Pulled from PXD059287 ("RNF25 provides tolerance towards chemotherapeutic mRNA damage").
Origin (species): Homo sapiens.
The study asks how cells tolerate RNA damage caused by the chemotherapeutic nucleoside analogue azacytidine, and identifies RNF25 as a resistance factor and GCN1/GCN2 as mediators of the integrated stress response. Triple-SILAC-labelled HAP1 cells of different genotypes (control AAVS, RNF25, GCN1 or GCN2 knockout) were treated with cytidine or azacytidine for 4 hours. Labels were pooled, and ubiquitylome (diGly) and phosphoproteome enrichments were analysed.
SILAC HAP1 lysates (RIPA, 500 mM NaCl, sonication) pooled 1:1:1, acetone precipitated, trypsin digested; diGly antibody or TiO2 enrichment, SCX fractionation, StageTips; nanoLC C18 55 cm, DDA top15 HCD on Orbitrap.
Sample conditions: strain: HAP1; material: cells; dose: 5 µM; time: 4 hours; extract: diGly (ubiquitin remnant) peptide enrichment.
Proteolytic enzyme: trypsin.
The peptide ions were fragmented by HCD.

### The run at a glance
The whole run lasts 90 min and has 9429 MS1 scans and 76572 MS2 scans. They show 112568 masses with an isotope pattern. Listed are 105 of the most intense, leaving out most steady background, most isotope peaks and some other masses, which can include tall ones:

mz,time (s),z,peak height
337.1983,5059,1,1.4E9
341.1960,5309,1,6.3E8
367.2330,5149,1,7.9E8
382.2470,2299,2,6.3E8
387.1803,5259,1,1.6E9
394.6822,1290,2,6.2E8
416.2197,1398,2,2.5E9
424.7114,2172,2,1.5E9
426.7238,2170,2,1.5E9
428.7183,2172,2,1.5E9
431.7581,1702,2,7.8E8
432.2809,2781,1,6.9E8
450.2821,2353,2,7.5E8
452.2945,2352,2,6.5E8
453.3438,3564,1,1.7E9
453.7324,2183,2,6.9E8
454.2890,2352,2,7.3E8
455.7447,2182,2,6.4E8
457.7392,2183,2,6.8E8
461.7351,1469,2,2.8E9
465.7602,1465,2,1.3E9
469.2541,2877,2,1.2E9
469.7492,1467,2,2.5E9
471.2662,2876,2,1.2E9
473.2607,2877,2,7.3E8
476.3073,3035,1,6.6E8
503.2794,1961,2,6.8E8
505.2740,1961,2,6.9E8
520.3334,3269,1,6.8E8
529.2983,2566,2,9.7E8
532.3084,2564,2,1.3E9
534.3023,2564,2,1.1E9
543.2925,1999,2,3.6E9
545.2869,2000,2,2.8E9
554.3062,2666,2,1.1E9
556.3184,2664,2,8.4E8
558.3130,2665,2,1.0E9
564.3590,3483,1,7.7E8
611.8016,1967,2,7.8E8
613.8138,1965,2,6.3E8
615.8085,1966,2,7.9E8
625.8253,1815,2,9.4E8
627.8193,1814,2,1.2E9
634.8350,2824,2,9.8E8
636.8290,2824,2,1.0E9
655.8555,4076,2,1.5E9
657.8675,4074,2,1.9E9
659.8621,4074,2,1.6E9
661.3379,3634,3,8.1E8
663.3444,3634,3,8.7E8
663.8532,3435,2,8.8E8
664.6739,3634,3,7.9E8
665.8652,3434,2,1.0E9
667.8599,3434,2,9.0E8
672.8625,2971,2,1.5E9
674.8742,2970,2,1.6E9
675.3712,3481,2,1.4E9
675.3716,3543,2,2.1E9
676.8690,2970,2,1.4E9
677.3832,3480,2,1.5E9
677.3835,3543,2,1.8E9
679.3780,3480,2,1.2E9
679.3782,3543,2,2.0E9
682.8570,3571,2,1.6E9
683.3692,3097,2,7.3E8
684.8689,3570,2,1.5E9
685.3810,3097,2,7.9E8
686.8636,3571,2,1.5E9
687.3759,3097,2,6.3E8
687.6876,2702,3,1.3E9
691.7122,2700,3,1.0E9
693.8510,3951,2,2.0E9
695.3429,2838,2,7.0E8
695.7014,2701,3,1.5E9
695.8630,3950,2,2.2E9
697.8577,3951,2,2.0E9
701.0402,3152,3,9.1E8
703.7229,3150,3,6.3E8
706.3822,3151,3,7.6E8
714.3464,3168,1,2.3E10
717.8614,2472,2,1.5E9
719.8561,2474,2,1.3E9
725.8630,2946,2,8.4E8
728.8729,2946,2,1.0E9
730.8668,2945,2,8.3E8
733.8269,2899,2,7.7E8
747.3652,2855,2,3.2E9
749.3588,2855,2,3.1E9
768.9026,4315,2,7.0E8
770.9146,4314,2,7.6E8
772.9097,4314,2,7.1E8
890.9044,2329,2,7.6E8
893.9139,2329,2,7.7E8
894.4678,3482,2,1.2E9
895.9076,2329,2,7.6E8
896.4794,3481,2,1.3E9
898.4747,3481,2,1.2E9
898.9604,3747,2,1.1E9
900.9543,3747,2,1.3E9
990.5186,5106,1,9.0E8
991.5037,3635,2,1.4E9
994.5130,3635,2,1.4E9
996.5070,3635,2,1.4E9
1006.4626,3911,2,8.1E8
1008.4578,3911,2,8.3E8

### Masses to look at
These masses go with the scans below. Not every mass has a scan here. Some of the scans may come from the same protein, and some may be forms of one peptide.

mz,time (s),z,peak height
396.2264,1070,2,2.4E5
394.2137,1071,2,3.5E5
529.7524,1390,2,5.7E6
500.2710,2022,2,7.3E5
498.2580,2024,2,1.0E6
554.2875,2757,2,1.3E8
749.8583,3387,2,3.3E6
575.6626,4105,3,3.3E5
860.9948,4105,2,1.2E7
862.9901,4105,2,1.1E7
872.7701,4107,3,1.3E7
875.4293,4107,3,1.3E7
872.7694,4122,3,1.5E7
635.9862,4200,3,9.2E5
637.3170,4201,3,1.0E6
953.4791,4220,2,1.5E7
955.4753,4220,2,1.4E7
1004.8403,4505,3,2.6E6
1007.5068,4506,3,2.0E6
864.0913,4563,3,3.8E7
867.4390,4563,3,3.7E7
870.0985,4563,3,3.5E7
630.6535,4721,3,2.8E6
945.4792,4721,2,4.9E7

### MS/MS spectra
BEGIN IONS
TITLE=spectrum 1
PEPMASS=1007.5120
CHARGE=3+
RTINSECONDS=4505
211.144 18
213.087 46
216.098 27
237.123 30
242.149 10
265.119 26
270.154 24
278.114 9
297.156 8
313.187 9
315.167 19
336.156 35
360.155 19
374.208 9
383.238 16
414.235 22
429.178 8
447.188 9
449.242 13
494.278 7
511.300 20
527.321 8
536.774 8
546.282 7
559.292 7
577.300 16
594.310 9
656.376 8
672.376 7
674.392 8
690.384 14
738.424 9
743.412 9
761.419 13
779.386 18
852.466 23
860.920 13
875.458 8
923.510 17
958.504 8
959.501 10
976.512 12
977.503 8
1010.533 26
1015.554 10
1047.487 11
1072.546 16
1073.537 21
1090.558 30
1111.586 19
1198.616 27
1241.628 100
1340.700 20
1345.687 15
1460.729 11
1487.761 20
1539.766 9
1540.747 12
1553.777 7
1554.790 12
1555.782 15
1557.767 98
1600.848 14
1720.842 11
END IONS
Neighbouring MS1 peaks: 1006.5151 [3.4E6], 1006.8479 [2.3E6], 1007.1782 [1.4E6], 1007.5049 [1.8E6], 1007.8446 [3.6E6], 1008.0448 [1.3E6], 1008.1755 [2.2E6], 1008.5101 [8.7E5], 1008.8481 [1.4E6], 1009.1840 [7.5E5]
Assigned peaks: 270.154 is y2 | 383.238 is y3 | 511.300 is y4 | 738.424 is y6 | 852.466 is y7 | 923.510 is y8 | 1010.533 is y9 | 1111.586 is y10 | 1198.616 is y11 | 1345.687 is y12 | 1460.729 is y13 | 1557.767 is y14 | 779.386 is y14++ | 1720.842 is y15 | 860.920 is y15++ | 1073.537 is y19++ | 265.119 is b2 | 336.156 is b3 | 449.242 is b4 | 577.300 is b5 | 690.384 is b6 | 761.419 is b7 | 875.458 is b8 | 976.512 is b9 | 1090.558 is b10 | 494.278 is y4-NH3 | 1539.766 is y14-H2O | 1540.747 is y14-NH3 | 559.292 is b5-H2O | 672.376 is b6-H2O | 743.412 is b7-H2O | 958.504 is b9-H2O | 1072.546 is b10-H2O | 237.123 is a2 | 211.144 is internal PL | 213.087 is internal PD | 216.098 is internal NT | 242.149 is internal LQ | 313.187 is internal ALQ | 360.155 is internal PDF | 374.208 is internal PLY | 447.188 is internal PDFS
Shortlist:
1. TYALQLANTNPLYPDFSTSANNIQIDK(+8.01) (very strong, 99%)
Source protein: N-acetylgalactosamine kinase (GALK2, Q01415)

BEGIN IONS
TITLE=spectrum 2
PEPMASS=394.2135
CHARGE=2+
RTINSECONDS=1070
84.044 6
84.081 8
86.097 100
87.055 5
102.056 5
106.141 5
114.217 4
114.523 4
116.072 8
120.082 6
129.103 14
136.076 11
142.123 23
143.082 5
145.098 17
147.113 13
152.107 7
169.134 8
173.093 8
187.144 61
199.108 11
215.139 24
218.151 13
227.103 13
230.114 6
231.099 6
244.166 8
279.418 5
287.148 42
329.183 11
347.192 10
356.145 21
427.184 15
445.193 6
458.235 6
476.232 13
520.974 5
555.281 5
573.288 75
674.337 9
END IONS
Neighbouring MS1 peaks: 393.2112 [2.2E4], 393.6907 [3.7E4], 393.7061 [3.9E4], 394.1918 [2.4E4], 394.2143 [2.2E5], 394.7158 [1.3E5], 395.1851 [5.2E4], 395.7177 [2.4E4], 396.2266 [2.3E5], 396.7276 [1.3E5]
Assigned peaks: 147.113 is y1 | 218.151 is y2 | 347.192 is y3 | 476.232 is y4 | 573.288 is y5 | 287.148 is y5++ | 674.337 is y6 | 215.139 is b2 | 129.103 is y1-H2O | 329.183 is y3-H2O | 555.281 is y5-H2O | 187.144 is a2 | 199.108 is internal TP | 227.103 is internal PE | 356.145 is internal PEE | 427.184 is internal PEEA | 84.044 is immonium E-H2O | 84.081 is immonium K-NH3 | 86.097 is immonium L/I | 102.056 is immonium E
Shortlist:
1. ITPEEAK (very strong, 99%)
Source protein: Small ribosomal subunit protein eS4, X isoform (RPS4X, P62701)

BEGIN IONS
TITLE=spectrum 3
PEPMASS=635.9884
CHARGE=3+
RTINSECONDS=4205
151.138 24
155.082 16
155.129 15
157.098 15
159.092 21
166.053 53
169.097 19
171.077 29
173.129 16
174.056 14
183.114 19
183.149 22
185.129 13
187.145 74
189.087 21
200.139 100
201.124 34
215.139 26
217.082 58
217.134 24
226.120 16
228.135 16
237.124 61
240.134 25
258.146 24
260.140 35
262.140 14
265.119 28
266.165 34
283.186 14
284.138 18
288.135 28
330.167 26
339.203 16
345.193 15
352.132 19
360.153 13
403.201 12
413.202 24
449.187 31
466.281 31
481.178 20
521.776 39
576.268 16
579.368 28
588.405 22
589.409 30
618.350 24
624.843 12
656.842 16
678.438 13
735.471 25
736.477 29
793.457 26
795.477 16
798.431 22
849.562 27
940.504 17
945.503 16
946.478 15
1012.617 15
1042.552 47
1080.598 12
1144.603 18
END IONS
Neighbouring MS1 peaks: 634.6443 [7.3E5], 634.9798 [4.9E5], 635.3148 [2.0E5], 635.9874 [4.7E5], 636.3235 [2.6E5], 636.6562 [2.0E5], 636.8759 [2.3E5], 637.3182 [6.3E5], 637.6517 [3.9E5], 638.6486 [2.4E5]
Assigned peaks: 151.138 is y1 | 266.165 is y2 | 466.281 is y4 | 579.368 is y5 | 678.438 is y6 | 793.457 is y7 | 940.504 is y8 | 656.842 is y12++ | 217.082 is b2 | 330.167 is b3 | 624.843 is y12-CH4SO++ | 413.202 is b4-H2O | 576.268 is b5-H2O | 189.087 is a2 | 226.120 is internal PAG | 352.132 is internal GFM(+15.99)
Shortlist:
1. TDITYPAGFM(+15.99)DVISIDK(+4.03) (very strong, 99%)
Source protein: Small ribosomal subunit protein eS4, X isoform (RPS4X, P62701)

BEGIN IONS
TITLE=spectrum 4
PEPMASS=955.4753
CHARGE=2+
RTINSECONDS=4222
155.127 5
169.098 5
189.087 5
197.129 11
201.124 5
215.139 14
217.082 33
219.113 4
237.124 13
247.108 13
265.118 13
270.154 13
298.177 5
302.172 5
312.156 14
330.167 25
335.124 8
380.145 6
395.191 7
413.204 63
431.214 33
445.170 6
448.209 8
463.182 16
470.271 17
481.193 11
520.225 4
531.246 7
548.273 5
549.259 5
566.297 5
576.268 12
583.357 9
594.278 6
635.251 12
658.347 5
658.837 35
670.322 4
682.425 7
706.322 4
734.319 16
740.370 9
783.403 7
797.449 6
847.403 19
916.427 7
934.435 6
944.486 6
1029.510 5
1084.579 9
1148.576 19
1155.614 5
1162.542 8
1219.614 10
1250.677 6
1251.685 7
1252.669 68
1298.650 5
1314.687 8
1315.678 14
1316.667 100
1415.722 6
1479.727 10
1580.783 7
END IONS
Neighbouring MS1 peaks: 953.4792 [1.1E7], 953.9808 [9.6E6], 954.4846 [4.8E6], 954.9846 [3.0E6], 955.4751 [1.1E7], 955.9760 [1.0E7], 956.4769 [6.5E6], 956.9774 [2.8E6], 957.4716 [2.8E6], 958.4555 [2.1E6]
Relative to scan 3, the neutral mass is about 3.99 Da heavier. Shared peaks include scan 3's b2 and b3. Shifted by that mass: scan 3's y1 to 155.127, y2 to 270.154, y4 to 470.271, y5 to 583.357, y6 to 682.425.
Assigned peaks: 155.127 is y1 | 270.154 is y2 | 470.271 is y4 | 583.357 is y5 | 682.425 is y6 | 797.449 is y7 | 944.486 is y8 | 1148.576 is y10 | 1219.614 is y11 | 1316.667 is y12 | 658.837 is y12++ | 1479.727 is y13 | 740.370 is y13++ | 1580.783 is y14 | 217.082 is b2 | 330.167 is b3 | 431.214 is b4 | 594.278 is b5 | 1084.579 is y10-CH4SO | 1155.614 is y11-CH4SO | 1252.669 is y12-CH4SO | 1298.650 is y12-H2O | 312.156 is b3-H2O | 413.204 is b4-H2O | 576.268 is b5-H2O | 189.087 is a2 | 302.172 is a3 | 169.098 is internal PA | 197.129 is internal IT-H2O | 201.124 is internal IS | 215.139 is internal IT | 237.124 is internal TY-CO | 247.108 is internal TY-H2O | 265.118 is internal TY | 520.225 is internal PAGFM(+15.99) | 635.251 is internal PAGFM(+15.99)D
Shortlist:
1. TDITYPAGFM(+15.99)DVISIDK(+8.01) (very strong, 99%)
Source protein: Small ribosomal subunit protein eS4, X isoform (RPS4X, P62701)

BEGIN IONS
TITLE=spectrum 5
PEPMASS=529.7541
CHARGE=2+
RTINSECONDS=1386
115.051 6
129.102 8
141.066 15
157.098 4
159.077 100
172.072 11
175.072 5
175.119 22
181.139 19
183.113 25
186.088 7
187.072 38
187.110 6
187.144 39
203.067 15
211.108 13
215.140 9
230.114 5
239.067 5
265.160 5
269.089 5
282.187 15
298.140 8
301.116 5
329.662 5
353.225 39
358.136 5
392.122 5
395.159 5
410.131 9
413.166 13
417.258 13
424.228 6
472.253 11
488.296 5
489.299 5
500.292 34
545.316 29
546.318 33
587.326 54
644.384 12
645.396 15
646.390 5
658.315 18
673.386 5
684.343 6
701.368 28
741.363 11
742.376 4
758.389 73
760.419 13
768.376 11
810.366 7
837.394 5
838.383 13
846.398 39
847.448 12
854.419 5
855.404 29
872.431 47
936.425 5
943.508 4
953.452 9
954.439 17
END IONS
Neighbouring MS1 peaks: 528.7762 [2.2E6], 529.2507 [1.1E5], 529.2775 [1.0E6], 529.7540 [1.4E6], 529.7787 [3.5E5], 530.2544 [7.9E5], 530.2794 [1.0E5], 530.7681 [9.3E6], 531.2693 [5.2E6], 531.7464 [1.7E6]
Assigned peaks: 181.139 is y1 | 282.187 is y2 | 353.225 is y3 | 500.292 is y4 | 587.326 is y5 | 701.368 is y6 | 758.389 is y7 | 872.431 is y8 | 187.072 is b2 | 301.116 is b3 | 358.136 is b4 | 265.160 is y2-NH3 | 684.343 is y6-NH3 | 741.363 is y7-NH3 | 854.419 is y8-H2O | 855.404 is y8-NH3 | 159.077 is a2 | 172.072 is internal NG | 186.088 is internal AN
Shortlist:
1. DANGNSFATR(+6.02) (very strong, 99%)
Source protein: Small ribosomal subunit protein eS4, X isoform (RPS4X, P62701) (or a close relative)

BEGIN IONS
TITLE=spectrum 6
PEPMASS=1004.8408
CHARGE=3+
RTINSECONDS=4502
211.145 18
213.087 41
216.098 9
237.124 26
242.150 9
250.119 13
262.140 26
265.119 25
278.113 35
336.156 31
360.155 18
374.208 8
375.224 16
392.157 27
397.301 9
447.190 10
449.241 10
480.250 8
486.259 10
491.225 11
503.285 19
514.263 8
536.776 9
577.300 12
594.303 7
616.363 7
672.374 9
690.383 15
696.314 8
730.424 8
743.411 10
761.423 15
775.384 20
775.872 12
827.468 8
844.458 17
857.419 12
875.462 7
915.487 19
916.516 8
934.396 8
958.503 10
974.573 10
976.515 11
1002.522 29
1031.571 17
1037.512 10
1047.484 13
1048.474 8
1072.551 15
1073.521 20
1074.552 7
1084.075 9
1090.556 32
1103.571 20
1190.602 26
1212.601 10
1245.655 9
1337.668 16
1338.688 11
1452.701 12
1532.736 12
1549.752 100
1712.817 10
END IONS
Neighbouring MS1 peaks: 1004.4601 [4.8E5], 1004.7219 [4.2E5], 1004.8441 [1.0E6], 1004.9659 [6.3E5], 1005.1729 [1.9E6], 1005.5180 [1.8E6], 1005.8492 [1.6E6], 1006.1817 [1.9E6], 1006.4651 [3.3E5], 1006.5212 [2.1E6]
Against scan 1, the neutral mass is about 8.01 Da lighter. Shared peaks include that scan's b3, b4, b5, b6, b7, b8, b9 and b10. Moved by the same mass: scan 1's y2 to 262.140, y3 to 375.224, y4 to 503.285, y7 to 844.458, y8 to 915.487.
Assigned peaks: 262.140 is y2 | 375.224 is y3 | 503.285 is y4 | 616.363 is y5 | 844.458 is y7 | 915.487 is y8 | 1002.522 is y9 | 1103.571 is y10 | 1190.602 is y11 | 1337.668 is y12 | 1452.701 is y13 | 1549.752 is y14 | 775.384 is y14++ | 1712.817 is y15 | 265.119 is b2 | 336.156 is b3 | 449.241 is b4 | 577.300 is b5 | 690.383 is b6 | 761.423 is b7 | 875.462 is b8 | 976.515 is b9 | 1090.556 is b10 | 486.259 is y4-NH3 | 1532.736 is y14-NH3 | 672.374 is b6-H2O | 743.411 is b7-H2O | 958.503 is b9-H2O | 1072.551 is b10-H2O | 1073.521 is b10-NH3 | 237.124 is a2 | 211.145 is internal PL | 213.087 is internal PD | 216.098 is internal NT | 242.150 is internal LQ | 360.155 is internal PDF | 374.208 is internal PLY | 447.190 is internal PDFS
Shortlist:
1. TYALQLANTNPLYPDFSTSANNIQIDK (very strong, 99%)
Source protein: N-acetylgalactosamine kinase (GALK2, Q01415)

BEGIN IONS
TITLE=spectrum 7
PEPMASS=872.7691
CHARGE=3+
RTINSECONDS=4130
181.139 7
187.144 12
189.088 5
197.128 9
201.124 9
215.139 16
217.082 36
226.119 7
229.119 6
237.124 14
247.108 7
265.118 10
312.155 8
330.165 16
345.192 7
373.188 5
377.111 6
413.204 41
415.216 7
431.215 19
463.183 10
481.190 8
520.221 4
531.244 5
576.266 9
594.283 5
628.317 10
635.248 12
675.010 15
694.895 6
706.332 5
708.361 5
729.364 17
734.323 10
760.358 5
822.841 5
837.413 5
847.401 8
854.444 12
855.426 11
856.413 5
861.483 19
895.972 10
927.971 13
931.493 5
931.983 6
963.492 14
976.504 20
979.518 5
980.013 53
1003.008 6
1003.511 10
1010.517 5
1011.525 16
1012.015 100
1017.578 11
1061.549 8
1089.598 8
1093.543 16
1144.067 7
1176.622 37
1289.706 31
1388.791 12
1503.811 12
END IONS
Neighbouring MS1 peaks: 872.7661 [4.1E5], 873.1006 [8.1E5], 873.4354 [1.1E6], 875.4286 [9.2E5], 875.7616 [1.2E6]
Relative to scan 3, the neutral mass is about 710.34 Da heavier. Recurring here: that scan's b2 and b3. Shifted by that mass: scan 3's y1 to 861.483 (y7 here), y2 to 976.504 (y8 here), y4 to 1176.622 (y10 here), y5 to 1289.706 (y11 here), y6 to 1388.791 (y12 here).
Assigned peaks: 181.139 is y1 | 628.317 is y5 | 729.364 is y6 | 861.483 is y7 | 976.504 is y8 | 1089.598 is y9 | 1176.622 is y10 | 1289.706 is y11 | 1388.791 is y12 | 694.895 is y12++ | 1503.811 is y13 | 927.971 is y16++ | 963.492 is y17++ | 1012.015 is y18++ | 1093.543 is y19++ | 1144.067 is y20++ | 217.082 is b2 | 330.165 is b3 | 431.215 is b4 | 594.283 is b5 | 895.972 is y16-CH4SO++ | 931.493 is y17-CH4SO++ | 980.013 is y18-CH4SO++ | 1003.008 is y18-H2O++ | 1003.511 is y18-NH3++ | 1061.549 is y19-CH4SO++ | 312.155 is b3-H2O | 413.204 is b4-H2O | 576.266 is b5-H2O | 189.088 is a2 | 187.144 is internal IT-CO | 197.128 is internal IT-H2O | 201.124 is internal IS | 215.139 is internal IT | 226.119 is internal PAG | 229.119 is internal DI | 237.124 is internal TY-CO | 247.108 is internal TY-H2O | 265.118 is internal TY | 373.188 is internal PAGF | 520.221 is internal PAGFM(+15.99) | 635.248 is internal PAGFM(+15.99)D
Shortlist:
1. TDITYPAGFM(+15.99)DVISIDK(+4.03)TGENFR(+6.02) (very strong, 99%)
Source protein: Small ribosomal subunit protein eS4, X isoform (RPS4X, P62701)

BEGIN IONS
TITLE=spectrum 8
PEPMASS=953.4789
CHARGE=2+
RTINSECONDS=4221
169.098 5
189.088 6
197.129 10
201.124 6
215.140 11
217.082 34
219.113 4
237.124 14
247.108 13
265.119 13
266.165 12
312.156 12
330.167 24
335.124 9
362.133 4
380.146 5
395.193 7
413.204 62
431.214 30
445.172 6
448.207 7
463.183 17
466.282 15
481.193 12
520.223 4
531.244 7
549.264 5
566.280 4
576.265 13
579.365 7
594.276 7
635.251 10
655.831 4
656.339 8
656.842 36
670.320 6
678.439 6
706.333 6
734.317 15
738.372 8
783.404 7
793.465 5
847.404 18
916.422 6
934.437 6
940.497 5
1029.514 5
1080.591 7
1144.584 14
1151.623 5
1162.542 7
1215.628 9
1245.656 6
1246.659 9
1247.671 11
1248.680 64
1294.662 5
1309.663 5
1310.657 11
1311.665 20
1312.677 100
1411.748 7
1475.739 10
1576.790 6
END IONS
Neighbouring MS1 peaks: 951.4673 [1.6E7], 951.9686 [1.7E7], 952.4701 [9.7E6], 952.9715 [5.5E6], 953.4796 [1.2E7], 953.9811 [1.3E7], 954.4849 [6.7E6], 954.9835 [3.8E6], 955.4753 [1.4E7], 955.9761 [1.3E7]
Same neutral mass as scan 3, at another charge and at about the same time. Recurring here: that scan's b3, y2, y4, y5, y6, y7, y8 and y12++.
Assigned peaks: 266.165 is y2 | 466.282 is y4 | 579.365 is y5 | 678.439 is y6 | 793.465 is y7 | 940.497 is y8 | 1144.584 is y10 | 1215.628 is y11 | 1312.677 is y12 | 656.842 is y12++ | 1475.739 is y13 | 738.372 is y13++ | 1576.790 is y14 | 217.082 is b2 | 330.167 is b3 | 431.214 is b4 | 594.276 is b5 | 1080.591 is y10-CH4SO | 1151.623 is y11-CH4SO | 1248.680 is y12-CH4SO | 1294.662 is y12-H2O | 1411.748 is y13-CH4SO | 312.156 is b3-H2O | 413.204 is b4-H2O | 576.265 is b5-H2O | 189.088 is a2 | 566.280 is a5 | 169.098 is internal PA | 197.129 is internal IT-H2O | 201.124 is internal IS | 215.140 is internal IT | 237.124 is internal TY-CO | 247.108 is internal TY-H2O | 265.119 is internal TY | 520.223 is internal PAGFM(+15.99) | 635.251 is internal PAGFM(+15.99)D
Shortlist:
1. TDITYPAGFM(+15.99)DVISIDK(+4.03) (very strong, 99%)
Source protein: Small ribosomal subunit protein eS4, X isoform (RPS4X, P62701)

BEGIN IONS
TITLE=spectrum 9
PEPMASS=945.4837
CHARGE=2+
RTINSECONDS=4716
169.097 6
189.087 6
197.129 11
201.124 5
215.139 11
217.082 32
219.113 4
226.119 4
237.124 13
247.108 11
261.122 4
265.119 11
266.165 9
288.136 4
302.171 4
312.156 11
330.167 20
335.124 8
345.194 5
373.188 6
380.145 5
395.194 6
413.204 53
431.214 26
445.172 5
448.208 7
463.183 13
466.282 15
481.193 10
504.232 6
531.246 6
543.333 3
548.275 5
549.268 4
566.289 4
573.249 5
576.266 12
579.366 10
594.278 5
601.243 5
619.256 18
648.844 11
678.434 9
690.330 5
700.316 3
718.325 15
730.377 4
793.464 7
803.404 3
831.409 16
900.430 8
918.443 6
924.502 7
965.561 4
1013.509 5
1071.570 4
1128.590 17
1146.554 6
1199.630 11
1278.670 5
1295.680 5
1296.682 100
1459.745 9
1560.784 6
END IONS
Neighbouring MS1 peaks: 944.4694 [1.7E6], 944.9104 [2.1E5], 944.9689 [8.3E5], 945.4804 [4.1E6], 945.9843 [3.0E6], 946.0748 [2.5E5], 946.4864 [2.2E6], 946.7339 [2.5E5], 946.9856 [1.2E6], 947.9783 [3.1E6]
Compared with scan 8, this peptide measures about 15.99 Da lighter. Recurring here: scan 8's b3, b4, b5, y2, y4, y5, y6 and y7. Moved by the same mass, divided by the ion's charge: that scan's y8 to 924.502, y10 to 1128.590, y11 to 1199.630, y12 to 1296.682, y12++ to 648.844.
Assigned peaks: 266.165 is y2 | 466.282 is y4 | 579.366 is y5 | 678.434 is y6 | 793.464 is y7 | 924.502 is y8 | 1071.570 is y9 | 1128.590 is y10 | 1199.630 is y11 | 1296.682 is y12 | 648.844 is y12++ | 1459.745 is y13 | 730.377 is y13++ | 1560.784 is y14 | 217.082 is b2 | 330.167 is b3 | 431.214 is b4 | 594.278 is b5 | 1278.670 is y12-H2O | 312.156 is b3-H2O | 413.204 is b4-H2O | 576.266 is b5-H2O | 189.087 is a2 | 302.171 is a3 | 169.097 is internal PA | 197.129 is internal IT-H2O | 201.124 is internal IS | 215.139 is internal IT | 226.119 is internal PAG | 237.124 is internal TY-CO | 247.108 is internal TY-H2O | 261.122 is internal YP | 265.119 is internal TY | 373.188 is internal PAGF | 504.232 is internal PAGFM | 619.256 is internal PAGFMD
Shortlist:
1. TDITYPAGFMDVISIDK(+4.03) (very strong, 99%)
Source protein: Small ribosomal subunit protein eS4, X isoform (RPS4X, P62701)

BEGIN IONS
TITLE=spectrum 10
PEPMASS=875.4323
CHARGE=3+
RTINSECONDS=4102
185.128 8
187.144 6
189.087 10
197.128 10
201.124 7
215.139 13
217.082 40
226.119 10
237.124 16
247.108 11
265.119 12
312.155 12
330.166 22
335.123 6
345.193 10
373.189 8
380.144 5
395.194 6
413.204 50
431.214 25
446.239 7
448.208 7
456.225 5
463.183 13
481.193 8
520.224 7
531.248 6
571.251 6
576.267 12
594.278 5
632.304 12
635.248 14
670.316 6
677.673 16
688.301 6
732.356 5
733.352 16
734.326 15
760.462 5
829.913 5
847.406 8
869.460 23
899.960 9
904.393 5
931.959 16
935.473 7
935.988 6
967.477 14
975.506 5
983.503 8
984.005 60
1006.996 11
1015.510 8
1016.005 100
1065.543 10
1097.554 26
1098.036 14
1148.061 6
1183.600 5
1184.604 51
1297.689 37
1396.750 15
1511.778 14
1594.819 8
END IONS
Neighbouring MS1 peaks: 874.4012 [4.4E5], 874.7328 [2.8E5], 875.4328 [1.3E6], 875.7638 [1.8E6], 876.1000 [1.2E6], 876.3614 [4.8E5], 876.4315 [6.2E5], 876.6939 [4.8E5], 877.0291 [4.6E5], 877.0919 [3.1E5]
Against scan 4, this peptide measures about 714.34 Da heavier. Recurring here: scan 4's b2, b3, b4 and b5. Shifted by that mass: scan 4's y1 to 869.460 (y7 here), y4 to 1184.604 (y10 here), y5 to 1297.689 (y11 here), y6 to 1396.750 (y12 here), y7 to 1511.778 (y13 here).
Assigned peaks: 185.128 is y1 | 446.239 is y3 | 632.304 is y5 | 733.352 is y6 | 869.460 is y7 | 1184.604 is y10 | 1297.689 is y11 | 1396.750 is y12 | 1511.778 is y13 | 829.913 is y14++ | 931.959 is y16++ | 967.477 is y17++ | 1016.005 is y18++ | 1148.061 is y20++ | 217.082 is b2 | 330.166 is b3 | 431.214 is b4 | 594.278 is b5 | 1594.819 is y14-CH4SO | 899.960 is y16-CH4SO++ | 935.473 is y17-CH4SO++ | 984.005 is y18-CH4SO++ | 1006.996 is y18-H2O++ | 312.155 is b3-H2O | 413.204 is b4-H2O | 576.267 is b5-H2O | 189.087 is a2 | 187.144 is internal IT-CO | 197.128 is internal IT-H2O | 201.124 is internal IS | 215.139 is internal IT | 226.119 is internal PAG | 237.124 is internal TY-CO | 247.108 is internal TY-H2O | 265.119 is internal TY | 373.189 is internal PAGF | 520.224 is internal PAGFM(+15.99) | 635.248 is internal PAGFM(+15.99)D
Shortlist:
1. TDITYPAGFM(+15.99)DVISIDK(+8.01)TGENFR(+10.01) (very strong, 99%)
Source protein: Small ribosomal subunit protein eS4, X isoform (RPS4X, P62701)

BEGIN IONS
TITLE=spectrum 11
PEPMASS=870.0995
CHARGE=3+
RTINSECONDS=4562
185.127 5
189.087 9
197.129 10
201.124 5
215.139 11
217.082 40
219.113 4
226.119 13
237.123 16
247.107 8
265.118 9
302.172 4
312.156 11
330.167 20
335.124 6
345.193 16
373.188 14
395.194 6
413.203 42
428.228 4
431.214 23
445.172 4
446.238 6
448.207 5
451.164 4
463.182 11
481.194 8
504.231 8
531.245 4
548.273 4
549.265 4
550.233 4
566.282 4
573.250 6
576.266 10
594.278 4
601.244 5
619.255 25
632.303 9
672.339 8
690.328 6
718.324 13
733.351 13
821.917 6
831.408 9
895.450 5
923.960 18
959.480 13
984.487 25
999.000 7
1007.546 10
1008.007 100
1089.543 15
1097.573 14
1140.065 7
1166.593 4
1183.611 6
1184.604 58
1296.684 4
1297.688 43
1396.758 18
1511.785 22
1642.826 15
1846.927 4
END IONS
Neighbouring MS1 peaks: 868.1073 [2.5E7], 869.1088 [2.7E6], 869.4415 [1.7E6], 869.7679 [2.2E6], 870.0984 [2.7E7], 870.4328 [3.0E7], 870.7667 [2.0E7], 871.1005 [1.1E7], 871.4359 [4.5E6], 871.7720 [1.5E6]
Relative to scan 10, the neutral mass is about 16.00 Da lighter. Shared peaks include that scan's y1, y3, y5, y6, y10, y11, y12 and y13. Shifted by that mass, divided by the ion's charge: scan 10's y14++ to 821.917, y16++ to 923.960, y17++ to 959.480, y18++ to 1008.007, y20++ to 1140.065.
Assigned peaks: 185.127 is y1 | 446.238 is y3 | 632.303 is y5 | 733.351 is y6 | 984.487 is y8 | 1097.573 is y9 | 1184.604 is y10 | 1297.688 is y11 | 1396.758 is y12 | 1511.785 is y13 | 1642.826 is y14 | 821.917 is y14++ | 895.450 is y15++ | 1846.927 is y16 | 923.960 is y16++ | 959.480 is y17++ | 1008.007 is y18++ | 1089.543 is y19++ | 1140.065 is y20++ | 217.082 is b2 | 330.167 is b3 | 431.214 is b4 | 594.278 is b5 | 428.228 is y3-H2O | 1166.593 is y10-H2O | 999.000 is y18-H2O++ | 312.156 is b3-H2O | 413.203 is b4-H2O | 576.266 is b5-H2O | 189.087 is a2 | 302.172 is a3 | 566.282 is a5 | 197.129 is internal IT-H2O | 201.124 is internal IS | 215.139 is internal IT | 226.119 is internal PAG | 237.123 is internal TY-CO | 247.107 is internal TY-H2O | 265.118 is internal TY | 373.188 is internal PAGF | 451.164 is internal GFMD | 504.231 is internal PAGFM | 619.255 is internal PAGFMD
Shortlist:
1. TDITYPAGFMDVISIDK(+8.01)TGENFR(+10.01) (very strong, 99%)
Source protein: Small ribosomal subunit protein eS4, X isoform (RPS4X, P62701)

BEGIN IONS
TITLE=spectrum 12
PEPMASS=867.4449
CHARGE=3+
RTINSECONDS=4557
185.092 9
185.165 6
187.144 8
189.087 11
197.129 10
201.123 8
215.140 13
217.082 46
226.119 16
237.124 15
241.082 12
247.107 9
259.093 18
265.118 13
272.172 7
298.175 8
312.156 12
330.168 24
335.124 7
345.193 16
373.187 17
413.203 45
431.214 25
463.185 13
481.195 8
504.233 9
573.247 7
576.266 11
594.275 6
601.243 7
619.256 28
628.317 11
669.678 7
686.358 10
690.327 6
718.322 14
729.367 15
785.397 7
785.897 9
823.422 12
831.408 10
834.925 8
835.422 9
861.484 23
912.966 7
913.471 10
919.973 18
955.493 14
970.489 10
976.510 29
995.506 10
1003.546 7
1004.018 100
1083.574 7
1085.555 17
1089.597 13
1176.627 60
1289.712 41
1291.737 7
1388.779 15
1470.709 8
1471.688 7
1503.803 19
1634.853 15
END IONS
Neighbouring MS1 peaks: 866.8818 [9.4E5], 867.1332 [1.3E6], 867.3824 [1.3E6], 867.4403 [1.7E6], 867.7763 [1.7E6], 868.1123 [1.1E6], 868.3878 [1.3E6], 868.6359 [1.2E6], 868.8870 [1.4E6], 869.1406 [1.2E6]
Compared with scan 7, this peptide measures about 15.97 Da lighter. Recurring here: scan 7's y6, y7, y8, y9, y10, y11, y12 and y13. Moved by the same mass, divided by the ion's charge: scan 7's y16++ to 919.973, y17++ to 955.493, y18++ to 1004.018, y19++ to 1085.555.
Assigned peaks: 628.317 is y5 | 729.367 is y6 | 861.484 is y7 | 976.510 is y8 | 1089.597 is y9 | 1176.627 is y10 | 1289.712 is y11 | 1388.779 is y12 | 1503.803 is y13 | 1634.853 is y14 | 919.973 is y16++ | 955.493 is y17++ | 1004.018 is y18++ | 1085.555 is y19++ | 217.082 is b2 | 330.168 is b3 | 431.214 is b4 | 594.275 is b5 | 995.506 is y18-NH3++ | 312.156 is b3-H2O | 413.203 is b4-H2O | 576.266 is b5-H2O | 189.087 is a2 | 187.144 is internal IT-CO | 197.129 is internal IT-H2O | 201.123 is internal IS | 215.140 is internal IT | 226.119 is internal PAG | 237.124 is internal TY-CO | 247.107 is internal TY-H2O | 265.118 is internal TY | 373.187 is internal PAGF | 619.256 is internal PAGFMD
Shortlist:
1. TDITYPAGFMDVISIDK(+4.03)TGENFR(+6.02) (strong, 90%)
Source protein: Small ribosomal subunit protein eS4, X isoform (RPS4X, P62701)

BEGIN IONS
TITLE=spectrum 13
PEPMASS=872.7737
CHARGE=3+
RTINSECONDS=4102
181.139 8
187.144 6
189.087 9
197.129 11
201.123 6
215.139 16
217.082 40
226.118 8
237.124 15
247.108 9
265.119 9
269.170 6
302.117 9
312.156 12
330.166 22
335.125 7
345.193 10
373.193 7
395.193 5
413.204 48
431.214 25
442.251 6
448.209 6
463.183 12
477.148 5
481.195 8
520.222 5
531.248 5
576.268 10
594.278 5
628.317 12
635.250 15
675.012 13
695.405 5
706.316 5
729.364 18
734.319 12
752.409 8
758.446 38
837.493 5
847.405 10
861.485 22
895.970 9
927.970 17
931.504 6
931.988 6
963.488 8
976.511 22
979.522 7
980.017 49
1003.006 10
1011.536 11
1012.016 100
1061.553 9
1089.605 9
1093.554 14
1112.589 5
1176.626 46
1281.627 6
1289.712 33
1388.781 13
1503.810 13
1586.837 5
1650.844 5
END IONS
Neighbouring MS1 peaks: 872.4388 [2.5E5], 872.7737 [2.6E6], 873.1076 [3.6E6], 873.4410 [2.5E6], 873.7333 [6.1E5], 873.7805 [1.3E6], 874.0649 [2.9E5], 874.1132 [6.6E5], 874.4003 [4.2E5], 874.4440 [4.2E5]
The same precursor as scan 7 and at about the same time. The peaks in common include that scan's y10, y11, y12, y13, y16++, y17++, y18++ and y19++.
Assigned peaks: 181.139 is y1 | 442.251 is y3 | 628.317 is y5 | 729.364 is y6 | 861.485 is y7 | 976.511 is y8 | 1089.605 is y9 | 1176.626 is y10 | 1289.712 is y11 | 1388.781 is y12 | 1503.810 is y13 | 752.409 is y13++ | 1650.844 is y14 | 927.970 is y16++ | 963.488 is y17++ | 1012.016 is y18++ | 1093.554 is y19++ | 217.082 is b2 | 330.166 is b3 | 431.214 is b4 | 594.278 is b5 | 1586.837 is y14-CH4SO | 895.970 is y16-CH4SO++ | 980.017 is y18-CH4SO++ | 1003.006 is y18-H2O++ | 1061.553 is y19-CH4SO++ | 312.156 is b3-H2O | 413.204 is b4-H2O | 576.268 is b5-H2O | 189.087 is a2 | 187.144 is internal IT-CO | 197.129 is internal IT-H2O | 201.123 is internal IS | 215.139 is internal IT | 226.118 is internal PAG | 237.124 is internal TY-CO | 247.108 is internal TY-H2O | 265.119 is internal TY | 520.222 is internal PAGFM(+15.99) | 635.250 is internal PAGFM(+15.99)D
Shortlist:
1. TDITYPAGFM(+15.99)DVISIDK(+4.03)TGENFR(+6.02) (very strong, 99%)
Source protein: Small ribosomal subunit protein eS4, X isoform (RPS4X, P62701)

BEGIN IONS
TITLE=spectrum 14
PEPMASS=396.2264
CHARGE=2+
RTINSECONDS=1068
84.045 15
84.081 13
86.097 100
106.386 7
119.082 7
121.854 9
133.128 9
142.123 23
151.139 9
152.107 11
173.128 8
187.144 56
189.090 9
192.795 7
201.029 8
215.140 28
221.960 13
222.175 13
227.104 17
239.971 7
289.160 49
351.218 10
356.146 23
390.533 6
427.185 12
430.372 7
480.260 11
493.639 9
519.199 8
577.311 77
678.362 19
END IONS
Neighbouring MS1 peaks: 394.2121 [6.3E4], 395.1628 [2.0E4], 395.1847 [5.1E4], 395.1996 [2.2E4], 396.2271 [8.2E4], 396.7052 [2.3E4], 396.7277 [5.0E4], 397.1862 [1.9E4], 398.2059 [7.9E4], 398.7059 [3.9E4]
Against scan 2, this peptide measures about 4.03 Da heavier. Recurring here: that scan's b2. Moved by the same mass: scan 2's y1 to 151.139, y2 to 222.175, y3 to 351.218, y4 to 480.260, y5 to 577.311.
Assigned peaks: 151.139 is y1 | 222.175 is y2 | 351.218 is y3 | 480.260 is y4 | 577.311 is y5 | 289.160 is y5++ | 678.362 is y6 | 215.140 is b2 | 133.128 is y1-H2O | 187.144 is a2 | 227.104 is internal PE | 356.146 is internal PEE | 427.185 is internal PEEA | 84.045 is immonium E-H2O | 86.097 is immonium L/I
Shortlist:
1. ITPEEAK(+4.03) (very strong, 99%)
Source protein: Small ribosomal subunit protein eS4, X isoform (RPS4X, P62701)

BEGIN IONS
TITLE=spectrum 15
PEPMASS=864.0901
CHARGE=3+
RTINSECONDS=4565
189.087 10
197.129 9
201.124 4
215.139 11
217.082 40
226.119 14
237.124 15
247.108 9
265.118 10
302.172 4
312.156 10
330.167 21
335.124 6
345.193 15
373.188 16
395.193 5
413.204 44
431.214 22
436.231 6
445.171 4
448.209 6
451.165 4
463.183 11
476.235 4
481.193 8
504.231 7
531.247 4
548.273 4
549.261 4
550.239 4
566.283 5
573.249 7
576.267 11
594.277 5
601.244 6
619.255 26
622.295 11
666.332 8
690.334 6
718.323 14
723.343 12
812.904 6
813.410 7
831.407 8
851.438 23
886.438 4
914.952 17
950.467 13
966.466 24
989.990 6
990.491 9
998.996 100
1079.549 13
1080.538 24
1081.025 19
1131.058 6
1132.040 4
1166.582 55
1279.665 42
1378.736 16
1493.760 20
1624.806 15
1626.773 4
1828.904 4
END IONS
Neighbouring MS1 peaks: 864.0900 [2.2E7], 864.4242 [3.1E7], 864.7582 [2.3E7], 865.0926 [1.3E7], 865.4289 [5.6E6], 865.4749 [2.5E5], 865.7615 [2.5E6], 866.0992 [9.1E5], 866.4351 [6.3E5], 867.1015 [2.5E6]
Against scan 12, this peptide measures about 10.06 Da lighter. The peaks in common include scan 12's b2, b3, b4 and b5. Moved by the same mass: that scan's y7 to 851.438, y9 to 1079.549, y10 to 1166.582, y11 to 1279.665, y12 to 1378.736.
Assigned peaks: 436.231 is y3 | 622.295 is y5 | 723.343 is y6 | 851.438 is y7 | 1079.549 is y9 | 1166.582 is y10 | 1279.665 is y11 | 1378.736 is y12 | 1493.760 is y13 | 812.904 is y14++ | 886.438 is y15++ | 1828.904 is y16 | 914.952 is y16++ | 950.467 is y17++ | 998.996 is y18++ | 1131.058 is y20++ | 217.082 is b2 | 330.167 is b3 | 431.214 is b4 | 594.277 is b5 | 966.466 is b9 | 1624.806 is b15 | 989.990 is y18-H2O++ | 990.491 is y18-NH3++ | 312.156 is b3-H2O | 413.204 is b4-H2O | 576.267 is b5-H2O | 189.087 is a2 | 302.172 is a3 | 566.283 is a5 | 197.129 is internal IT-H2O | 201.124 is internal IS | 215.139 is internal IT | 226.119 is internal PAG | 237.124 is internal TY-CO | 247.108 is internal TY-H2O | 265.118 is internal TY | 373.188 is internal PAGF | 451.165 is internal GFMD | 504.231 is internal PAGFM | 619.255 is internal PAGFMD | 813.410 is y14++ iso1
Shortlist:
1. TDITYPAGFMDVISIDKTGENFR (very strong, 99%)
Source protein: Small ribosomal subunit protein eS4, X isoform (RPS4X, P62701)

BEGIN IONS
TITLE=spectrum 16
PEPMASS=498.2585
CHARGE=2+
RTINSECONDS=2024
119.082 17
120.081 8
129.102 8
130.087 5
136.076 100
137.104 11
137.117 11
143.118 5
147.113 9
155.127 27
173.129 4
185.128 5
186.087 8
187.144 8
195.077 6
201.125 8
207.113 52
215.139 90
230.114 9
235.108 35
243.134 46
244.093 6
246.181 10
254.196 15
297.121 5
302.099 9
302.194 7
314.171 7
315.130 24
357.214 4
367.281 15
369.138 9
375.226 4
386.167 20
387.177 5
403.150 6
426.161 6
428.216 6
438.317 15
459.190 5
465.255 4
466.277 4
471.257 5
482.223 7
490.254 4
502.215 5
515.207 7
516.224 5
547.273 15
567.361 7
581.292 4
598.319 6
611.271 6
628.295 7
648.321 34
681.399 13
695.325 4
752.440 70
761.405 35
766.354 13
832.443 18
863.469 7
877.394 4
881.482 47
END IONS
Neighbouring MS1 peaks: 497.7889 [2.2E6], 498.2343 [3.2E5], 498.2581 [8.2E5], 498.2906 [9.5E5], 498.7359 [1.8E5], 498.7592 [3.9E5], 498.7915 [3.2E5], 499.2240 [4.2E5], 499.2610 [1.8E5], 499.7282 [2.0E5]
Assigned peaks: 147.113 is y1 | 246.181 is y2 | 375.226 is y3 | 490.254 is y4 | 547.273 is y5 | 648.321 is y6 | 761.405 is y7 | 832.443 is y8 | 235.108 is b2 | 129.102 is y1-H2O | 130.087 is y1-NH3 | 357.214 is y3-H2O | 207.113 is a2 | 302.099 is internal GDE | 403.150 is internal TGDE | 136.076 is immonium Y
Shortlist:
1. YALTGDEVK (very strong, 99%)
Source protein: Small ribosomal subunit protein eS4, X isoform (RPS4X, P62701) (or a close relative)

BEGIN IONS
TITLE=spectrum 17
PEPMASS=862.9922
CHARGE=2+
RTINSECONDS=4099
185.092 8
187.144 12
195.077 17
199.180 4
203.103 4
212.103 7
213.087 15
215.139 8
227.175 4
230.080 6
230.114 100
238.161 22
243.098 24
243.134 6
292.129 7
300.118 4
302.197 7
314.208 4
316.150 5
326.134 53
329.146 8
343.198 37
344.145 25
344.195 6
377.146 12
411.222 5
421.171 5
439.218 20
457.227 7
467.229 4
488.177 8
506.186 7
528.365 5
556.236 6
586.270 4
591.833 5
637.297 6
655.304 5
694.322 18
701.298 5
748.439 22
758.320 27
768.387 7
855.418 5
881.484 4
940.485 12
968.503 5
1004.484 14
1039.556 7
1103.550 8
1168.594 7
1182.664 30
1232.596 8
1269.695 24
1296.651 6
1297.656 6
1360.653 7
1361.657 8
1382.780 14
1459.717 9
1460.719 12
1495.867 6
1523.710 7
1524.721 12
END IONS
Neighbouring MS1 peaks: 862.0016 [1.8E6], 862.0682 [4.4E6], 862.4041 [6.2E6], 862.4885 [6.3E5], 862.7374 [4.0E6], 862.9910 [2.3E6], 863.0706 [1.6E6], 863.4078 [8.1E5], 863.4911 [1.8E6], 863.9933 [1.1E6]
Assigned peaks: 302.197 is y2 | 528.365 is y4 | 1182.664 is y10 | 591.833 is y10++ | 1269.695 is y11 | 1382.780 is y12 | 1495.867 is y13 | 748.439 is y13++ | 230.114 is b2 | 343.198 is b3 | 212.103 is b2-H2O | 213.087 is b2-NH3 | 314.208 is internal ILS | 556.236 is internal PNTQD | 655.304 is internal PNTQDV
Shortlist:
1. TQILSPNTQDVLIFK(+8.01) (strong, 85%)
Source protein: N-acetylgalactosamine kinase (GALK2, Q01415)

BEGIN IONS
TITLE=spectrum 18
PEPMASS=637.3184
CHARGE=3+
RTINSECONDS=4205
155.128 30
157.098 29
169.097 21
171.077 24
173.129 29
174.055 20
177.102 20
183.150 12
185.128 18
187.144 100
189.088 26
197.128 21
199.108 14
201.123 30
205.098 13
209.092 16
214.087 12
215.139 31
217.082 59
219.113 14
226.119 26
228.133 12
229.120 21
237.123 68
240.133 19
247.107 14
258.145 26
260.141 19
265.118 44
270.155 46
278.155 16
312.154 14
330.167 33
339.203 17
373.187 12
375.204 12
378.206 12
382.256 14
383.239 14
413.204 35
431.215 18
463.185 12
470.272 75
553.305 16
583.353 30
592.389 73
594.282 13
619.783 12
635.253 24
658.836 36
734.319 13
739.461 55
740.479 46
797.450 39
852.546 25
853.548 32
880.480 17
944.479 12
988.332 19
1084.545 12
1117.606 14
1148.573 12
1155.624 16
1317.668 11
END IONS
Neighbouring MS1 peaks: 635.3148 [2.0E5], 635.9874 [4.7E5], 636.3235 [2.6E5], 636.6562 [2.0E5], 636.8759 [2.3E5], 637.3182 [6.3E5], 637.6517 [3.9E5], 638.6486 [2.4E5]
The same neutral mass as scan 4, in a different charge state and at about the same time. Shared peaks include that scan's y1, y2, y4, y5, y7, y8, y10 and y12++.
Assigned peaks: 155.128 is y1 | 270.155 is y2 | 383.239 is y3 | 470.272 is y4 | 583.353 is y5 | 797.450 is y7 | 944.479 is y8 | 1148.573 is y10 | 658.836 is y12++ | 217.082 is b2 | 330.167 is b3 | 431.215 is b4 | 594.282 is b5 | 312.154 is b3-H2O | 413.204 is b4-H2O | 189.088 is a2 | 226.119 is internal PAG | 373.187 is internal PAGF | 378.206 is internal ITY | 635.253 is internal PAGFM(+15.99)D
Shortlist:
1. TDITYPAGFM(+15.99)DVISIDK(+8.01) (very strong, 99%)
Source protein: Small ribosomal subunit protein eS4, X isoform (RPS4X, P62701)

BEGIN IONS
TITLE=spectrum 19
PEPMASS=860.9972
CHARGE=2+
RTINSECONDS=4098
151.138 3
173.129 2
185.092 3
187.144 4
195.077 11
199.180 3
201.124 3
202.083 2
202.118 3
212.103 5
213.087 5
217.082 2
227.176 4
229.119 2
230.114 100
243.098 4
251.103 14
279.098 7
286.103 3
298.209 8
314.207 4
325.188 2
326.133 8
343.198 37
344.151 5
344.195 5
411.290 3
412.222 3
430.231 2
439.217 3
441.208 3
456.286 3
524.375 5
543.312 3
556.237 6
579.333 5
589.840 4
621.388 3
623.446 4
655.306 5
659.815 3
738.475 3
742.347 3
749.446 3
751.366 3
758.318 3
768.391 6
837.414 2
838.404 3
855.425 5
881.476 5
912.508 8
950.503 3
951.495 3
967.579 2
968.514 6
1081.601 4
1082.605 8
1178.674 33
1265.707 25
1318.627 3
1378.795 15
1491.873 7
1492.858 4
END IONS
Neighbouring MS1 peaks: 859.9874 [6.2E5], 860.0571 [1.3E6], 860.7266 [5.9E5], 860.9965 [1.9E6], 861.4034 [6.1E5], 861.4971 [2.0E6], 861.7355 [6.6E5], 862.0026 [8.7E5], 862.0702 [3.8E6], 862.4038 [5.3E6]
Relative to scan 17, this peptide measures about 3.99 Da lighter. Recurring here: scan 17's b2 and b3. Moved by the same mass, divided by the ion's charge: that scan's y2 to 298.209, y4 to 524.375, y10 to 1178.674, y10++ to 589.840, y11 to 1265.707.
Assigned peaks: 151.138 is y1 | 298.209 is y2 | 411.290 is y3 | 524.375 is y4 | 623.446 is y5 | 738.475 is y6 | 967.579 is y8 | 1178.674 is y10 | 589.840 is y10++ | 1265.707 is y11 | 1378.795 is y12 | 1491.873 is y13 | 230.114 is b2 | 343.198 is b3 | 456.286 is b4 | 543.312 is b5 | 212.103 is b2-H2O | 213.087 is b2-NH3 | 325.188 is b3-H2O | 202.118 is a2 | 173.129 is internal LS-CO | 185.092 is internal SP | 199.180 is internal IL-CO | 201.124 is internal LS | 227.176 is internal IL | 314.207 is internal ILS | 412.222 is internal LSPN | 441.208 is internal PNTQ | 556.237 is internal PNTQD | 655.306 is internal PNTQDV
Shortlist:
1. TQILSPNTQDVLIFK(+4.03) (very strong, 99%)
Source protein: N-acetylgalactosamine kinase (GALK2, Q01415)

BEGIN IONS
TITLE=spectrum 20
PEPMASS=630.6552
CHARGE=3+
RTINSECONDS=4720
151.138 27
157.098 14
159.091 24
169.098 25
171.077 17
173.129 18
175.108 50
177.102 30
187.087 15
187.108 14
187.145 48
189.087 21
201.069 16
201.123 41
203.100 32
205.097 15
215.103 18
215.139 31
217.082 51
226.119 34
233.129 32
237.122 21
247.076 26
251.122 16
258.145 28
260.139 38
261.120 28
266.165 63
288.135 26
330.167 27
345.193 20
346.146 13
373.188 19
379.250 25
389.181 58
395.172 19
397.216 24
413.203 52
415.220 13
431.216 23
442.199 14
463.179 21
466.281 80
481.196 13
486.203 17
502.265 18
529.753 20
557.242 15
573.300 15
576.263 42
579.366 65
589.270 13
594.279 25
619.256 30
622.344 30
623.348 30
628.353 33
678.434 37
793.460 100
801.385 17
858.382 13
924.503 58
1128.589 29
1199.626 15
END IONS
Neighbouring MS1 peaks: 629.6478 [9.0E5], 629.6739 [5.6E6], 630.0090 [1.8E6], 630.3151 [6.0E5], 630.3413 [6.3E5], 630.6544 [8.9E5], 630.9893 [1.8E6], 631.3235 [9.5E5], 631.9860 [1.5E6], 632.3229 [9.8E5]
Same neutral mass as scan 9, at another charge and at about the same time. Shared peaks include that scan's y2, y4, y5, y6, y7, y8, y10 and y11.
Assigned peaks: 151.138 is y1 | 266.165 is y2 | 379.250 is y3 | 466.281 is y4 | 579.366 is y5 | 678.434 is y6 | 793.460 is y7 | 924.503 is y8 | 1128.589 is y10 | 1199.626 is y11 | 217.082 is b2 | 330.167 is b3 | 431.216 is b4 | 594.279 is b5 | 413.203 is b4-H2O | 576.263 is b5-H2O | 801.385 is b8-H2O | 189.087 is a2 | 169.098 is internal PA | 173.129 is internal IS-CO | 177.102 is internal GF-CO | 187.108 is internal DV-CO | 187.145 is internal IT-CO | 201.123 is internal IS | 205.097 is internal GF | 215.103 is internal DV | 215.139 is internal IT | 226.119 is internal PAG | 247.076 is internal MD | 346.146 is internal MDV | 373.188 is internal PAGF | 389.181 is internal YPAG | 415.220 is internal DVIS | 619.256 is internal PAGFMD
Shortlist:
1. TDITYPAGFMDVISIDK(+4.03) (very strong, 99%)
Source protein: Small ribosomal subunit protein eS4, X isoform (RPS4X, P62701)

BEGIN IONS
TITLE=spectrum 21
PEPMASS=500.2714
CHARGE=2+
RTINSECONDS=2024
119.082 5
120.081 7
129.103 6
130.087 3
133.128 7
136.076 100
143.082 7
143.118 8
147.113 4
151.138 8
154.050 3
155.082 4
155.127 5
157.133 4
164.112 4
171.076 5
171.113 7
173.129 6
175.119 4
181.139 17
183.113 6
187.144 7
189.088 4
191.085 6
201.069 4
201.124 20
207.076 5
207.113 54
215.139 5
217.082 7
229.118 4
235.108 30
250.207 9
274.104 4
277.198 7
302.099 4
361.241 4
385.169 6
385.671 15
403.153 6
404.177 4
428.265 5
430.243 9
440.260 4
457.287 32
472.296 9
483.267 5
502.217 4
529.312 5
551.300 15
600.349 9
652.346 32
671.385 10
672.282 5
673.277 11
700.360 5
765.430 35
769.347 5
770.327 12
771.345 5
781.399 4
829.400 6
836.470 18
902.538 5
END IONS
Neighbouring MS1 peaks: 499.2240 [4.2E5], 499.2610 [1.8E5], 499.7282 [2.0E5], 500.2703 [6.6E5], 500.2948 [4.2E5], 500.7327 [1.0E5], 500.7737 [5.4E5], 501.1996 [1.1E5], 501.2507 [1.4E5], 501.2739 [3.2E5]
Compared with scan 16, the neutral mass is about 4.03 Da heavier. Recurring here: scan 16's b2. Shifted by that mass: that scan's y1 to 151.138, y2 to 250.207, y5 to 551.300, y6 to 652.346, y7 to 765.430.
Assigned peaks: 151.138 is y1 | 250.207 is y2 | 551.300 is y5 | 652.346 is y6 | 765.430 is y7 | 836.470 is y8 | 235.108 is b2 | 133.128 is y1-H2O | 361.241 is y3-H2O | 207.113 is a2 | 187.144 is internal LT-CO | 201.124 is internal EV-CO | 215.139 is internal LT | 229.118 is internal EV | 274.104 is internal TGD | 302.099 is internal GDE | 136.076 is immonium Y
Shortlist:
1. YALTGDEVK(+4.03) (very strong, 99%)
Source protein: Small ribosomal subunit protein eS4, X isoform (RPS4X, P62701) (or a close relative)

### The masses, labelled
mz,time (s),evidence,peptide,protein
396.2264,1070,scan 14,ITPEEAK(+4.03),RPS4X
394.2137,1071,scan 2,ITPEEAK,RPS4X
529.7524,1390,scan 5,DANGNSFATR(+6.02),RPS4X (or a close relative)
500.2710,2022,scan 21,YALTGDEVK(+4.03),RPS4X (or a close relative)
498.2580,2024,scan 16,YALTGDEVK,RPS4X (or a close relative)
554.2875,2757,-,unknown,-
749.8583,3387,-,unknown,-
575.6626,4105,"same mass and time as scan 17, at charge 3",TQILSPNTQDVLIFK(+8.01),GALK2
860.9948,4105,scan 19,TQILSPNTQDVLIFK(+4.03),GALK2
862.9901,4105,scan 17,TQILSPNTQDVLIFK(+8.01),GALK2
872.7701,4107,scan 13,TDITYPAGFM(+15.99)DVISIDK(+4.03)TGENFR(+6.02),RPS4X
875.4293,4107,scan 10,TDITYPAGFM(+15.99)DVISIDK(+8.01)TGENFR(+10.01),RPS4X
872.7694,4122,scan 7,TDITYPAGFM(+15.99)DVISIDK(+4.03)TGENFR(+6.02),RPS4X
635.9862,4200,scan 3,TDITYPAGFM(+15.99)DVISIDK(+4.03),RPS4X
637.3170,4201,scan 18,TDITYPAGFM(+15.99)DVISIDK(+8.01),RPS4X
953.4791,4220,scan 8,TDITYPAGFM(+15.99)DVISIDK(+4.03),RPS4X
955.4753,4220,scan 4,TDITYPAGFM(+15.99)DVISIDK(+8.01),RPS4X
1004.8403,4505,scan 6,TYALQLANTNPLYPDFSTSANNIQIDK,GALK2
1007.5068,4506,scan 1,TYALQLANTNPLYPDFSTSANNIQIDK(+8.01),GALK2
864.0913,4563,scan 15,TDITYPAGFMDVISIDKTGENFR,RPS4X
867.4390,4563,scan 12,TDITYPAGFMDVISIDK(+4.03)TGENFR(+6.02),RPS4X
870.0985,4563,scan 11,TDITYPAGFMDVISIDK(+8.01)TGENFR(+10.01),RPS4X
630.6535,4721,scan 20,TDITYPAGFMDVISIDK(+4.03),RPS4X
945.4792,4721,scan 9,TDITYPAGFMDVISIDK(+4.03),RPS4X

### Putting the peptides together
- Scans 1, 6, 17 and 19: 2 peptides of N-acetylgalactosamine kinase (GALK2, Q01415). These scans cover residues 76-102 and 313-327 of its 458 residues.
- Scans 2, 3, 4, 5, 7, 8, 9, 10, 11, 12, 13, 14, 15, 16, 18, 20 and 21: 5 peptides of Small ribosomal subunit protein eS4, X isoform (RPS4X, P62701). These scans cover residues 54-62, 78-100, 114-120 and 212-221 of its 263 residues. 2 of the peptides could also come from a close relative.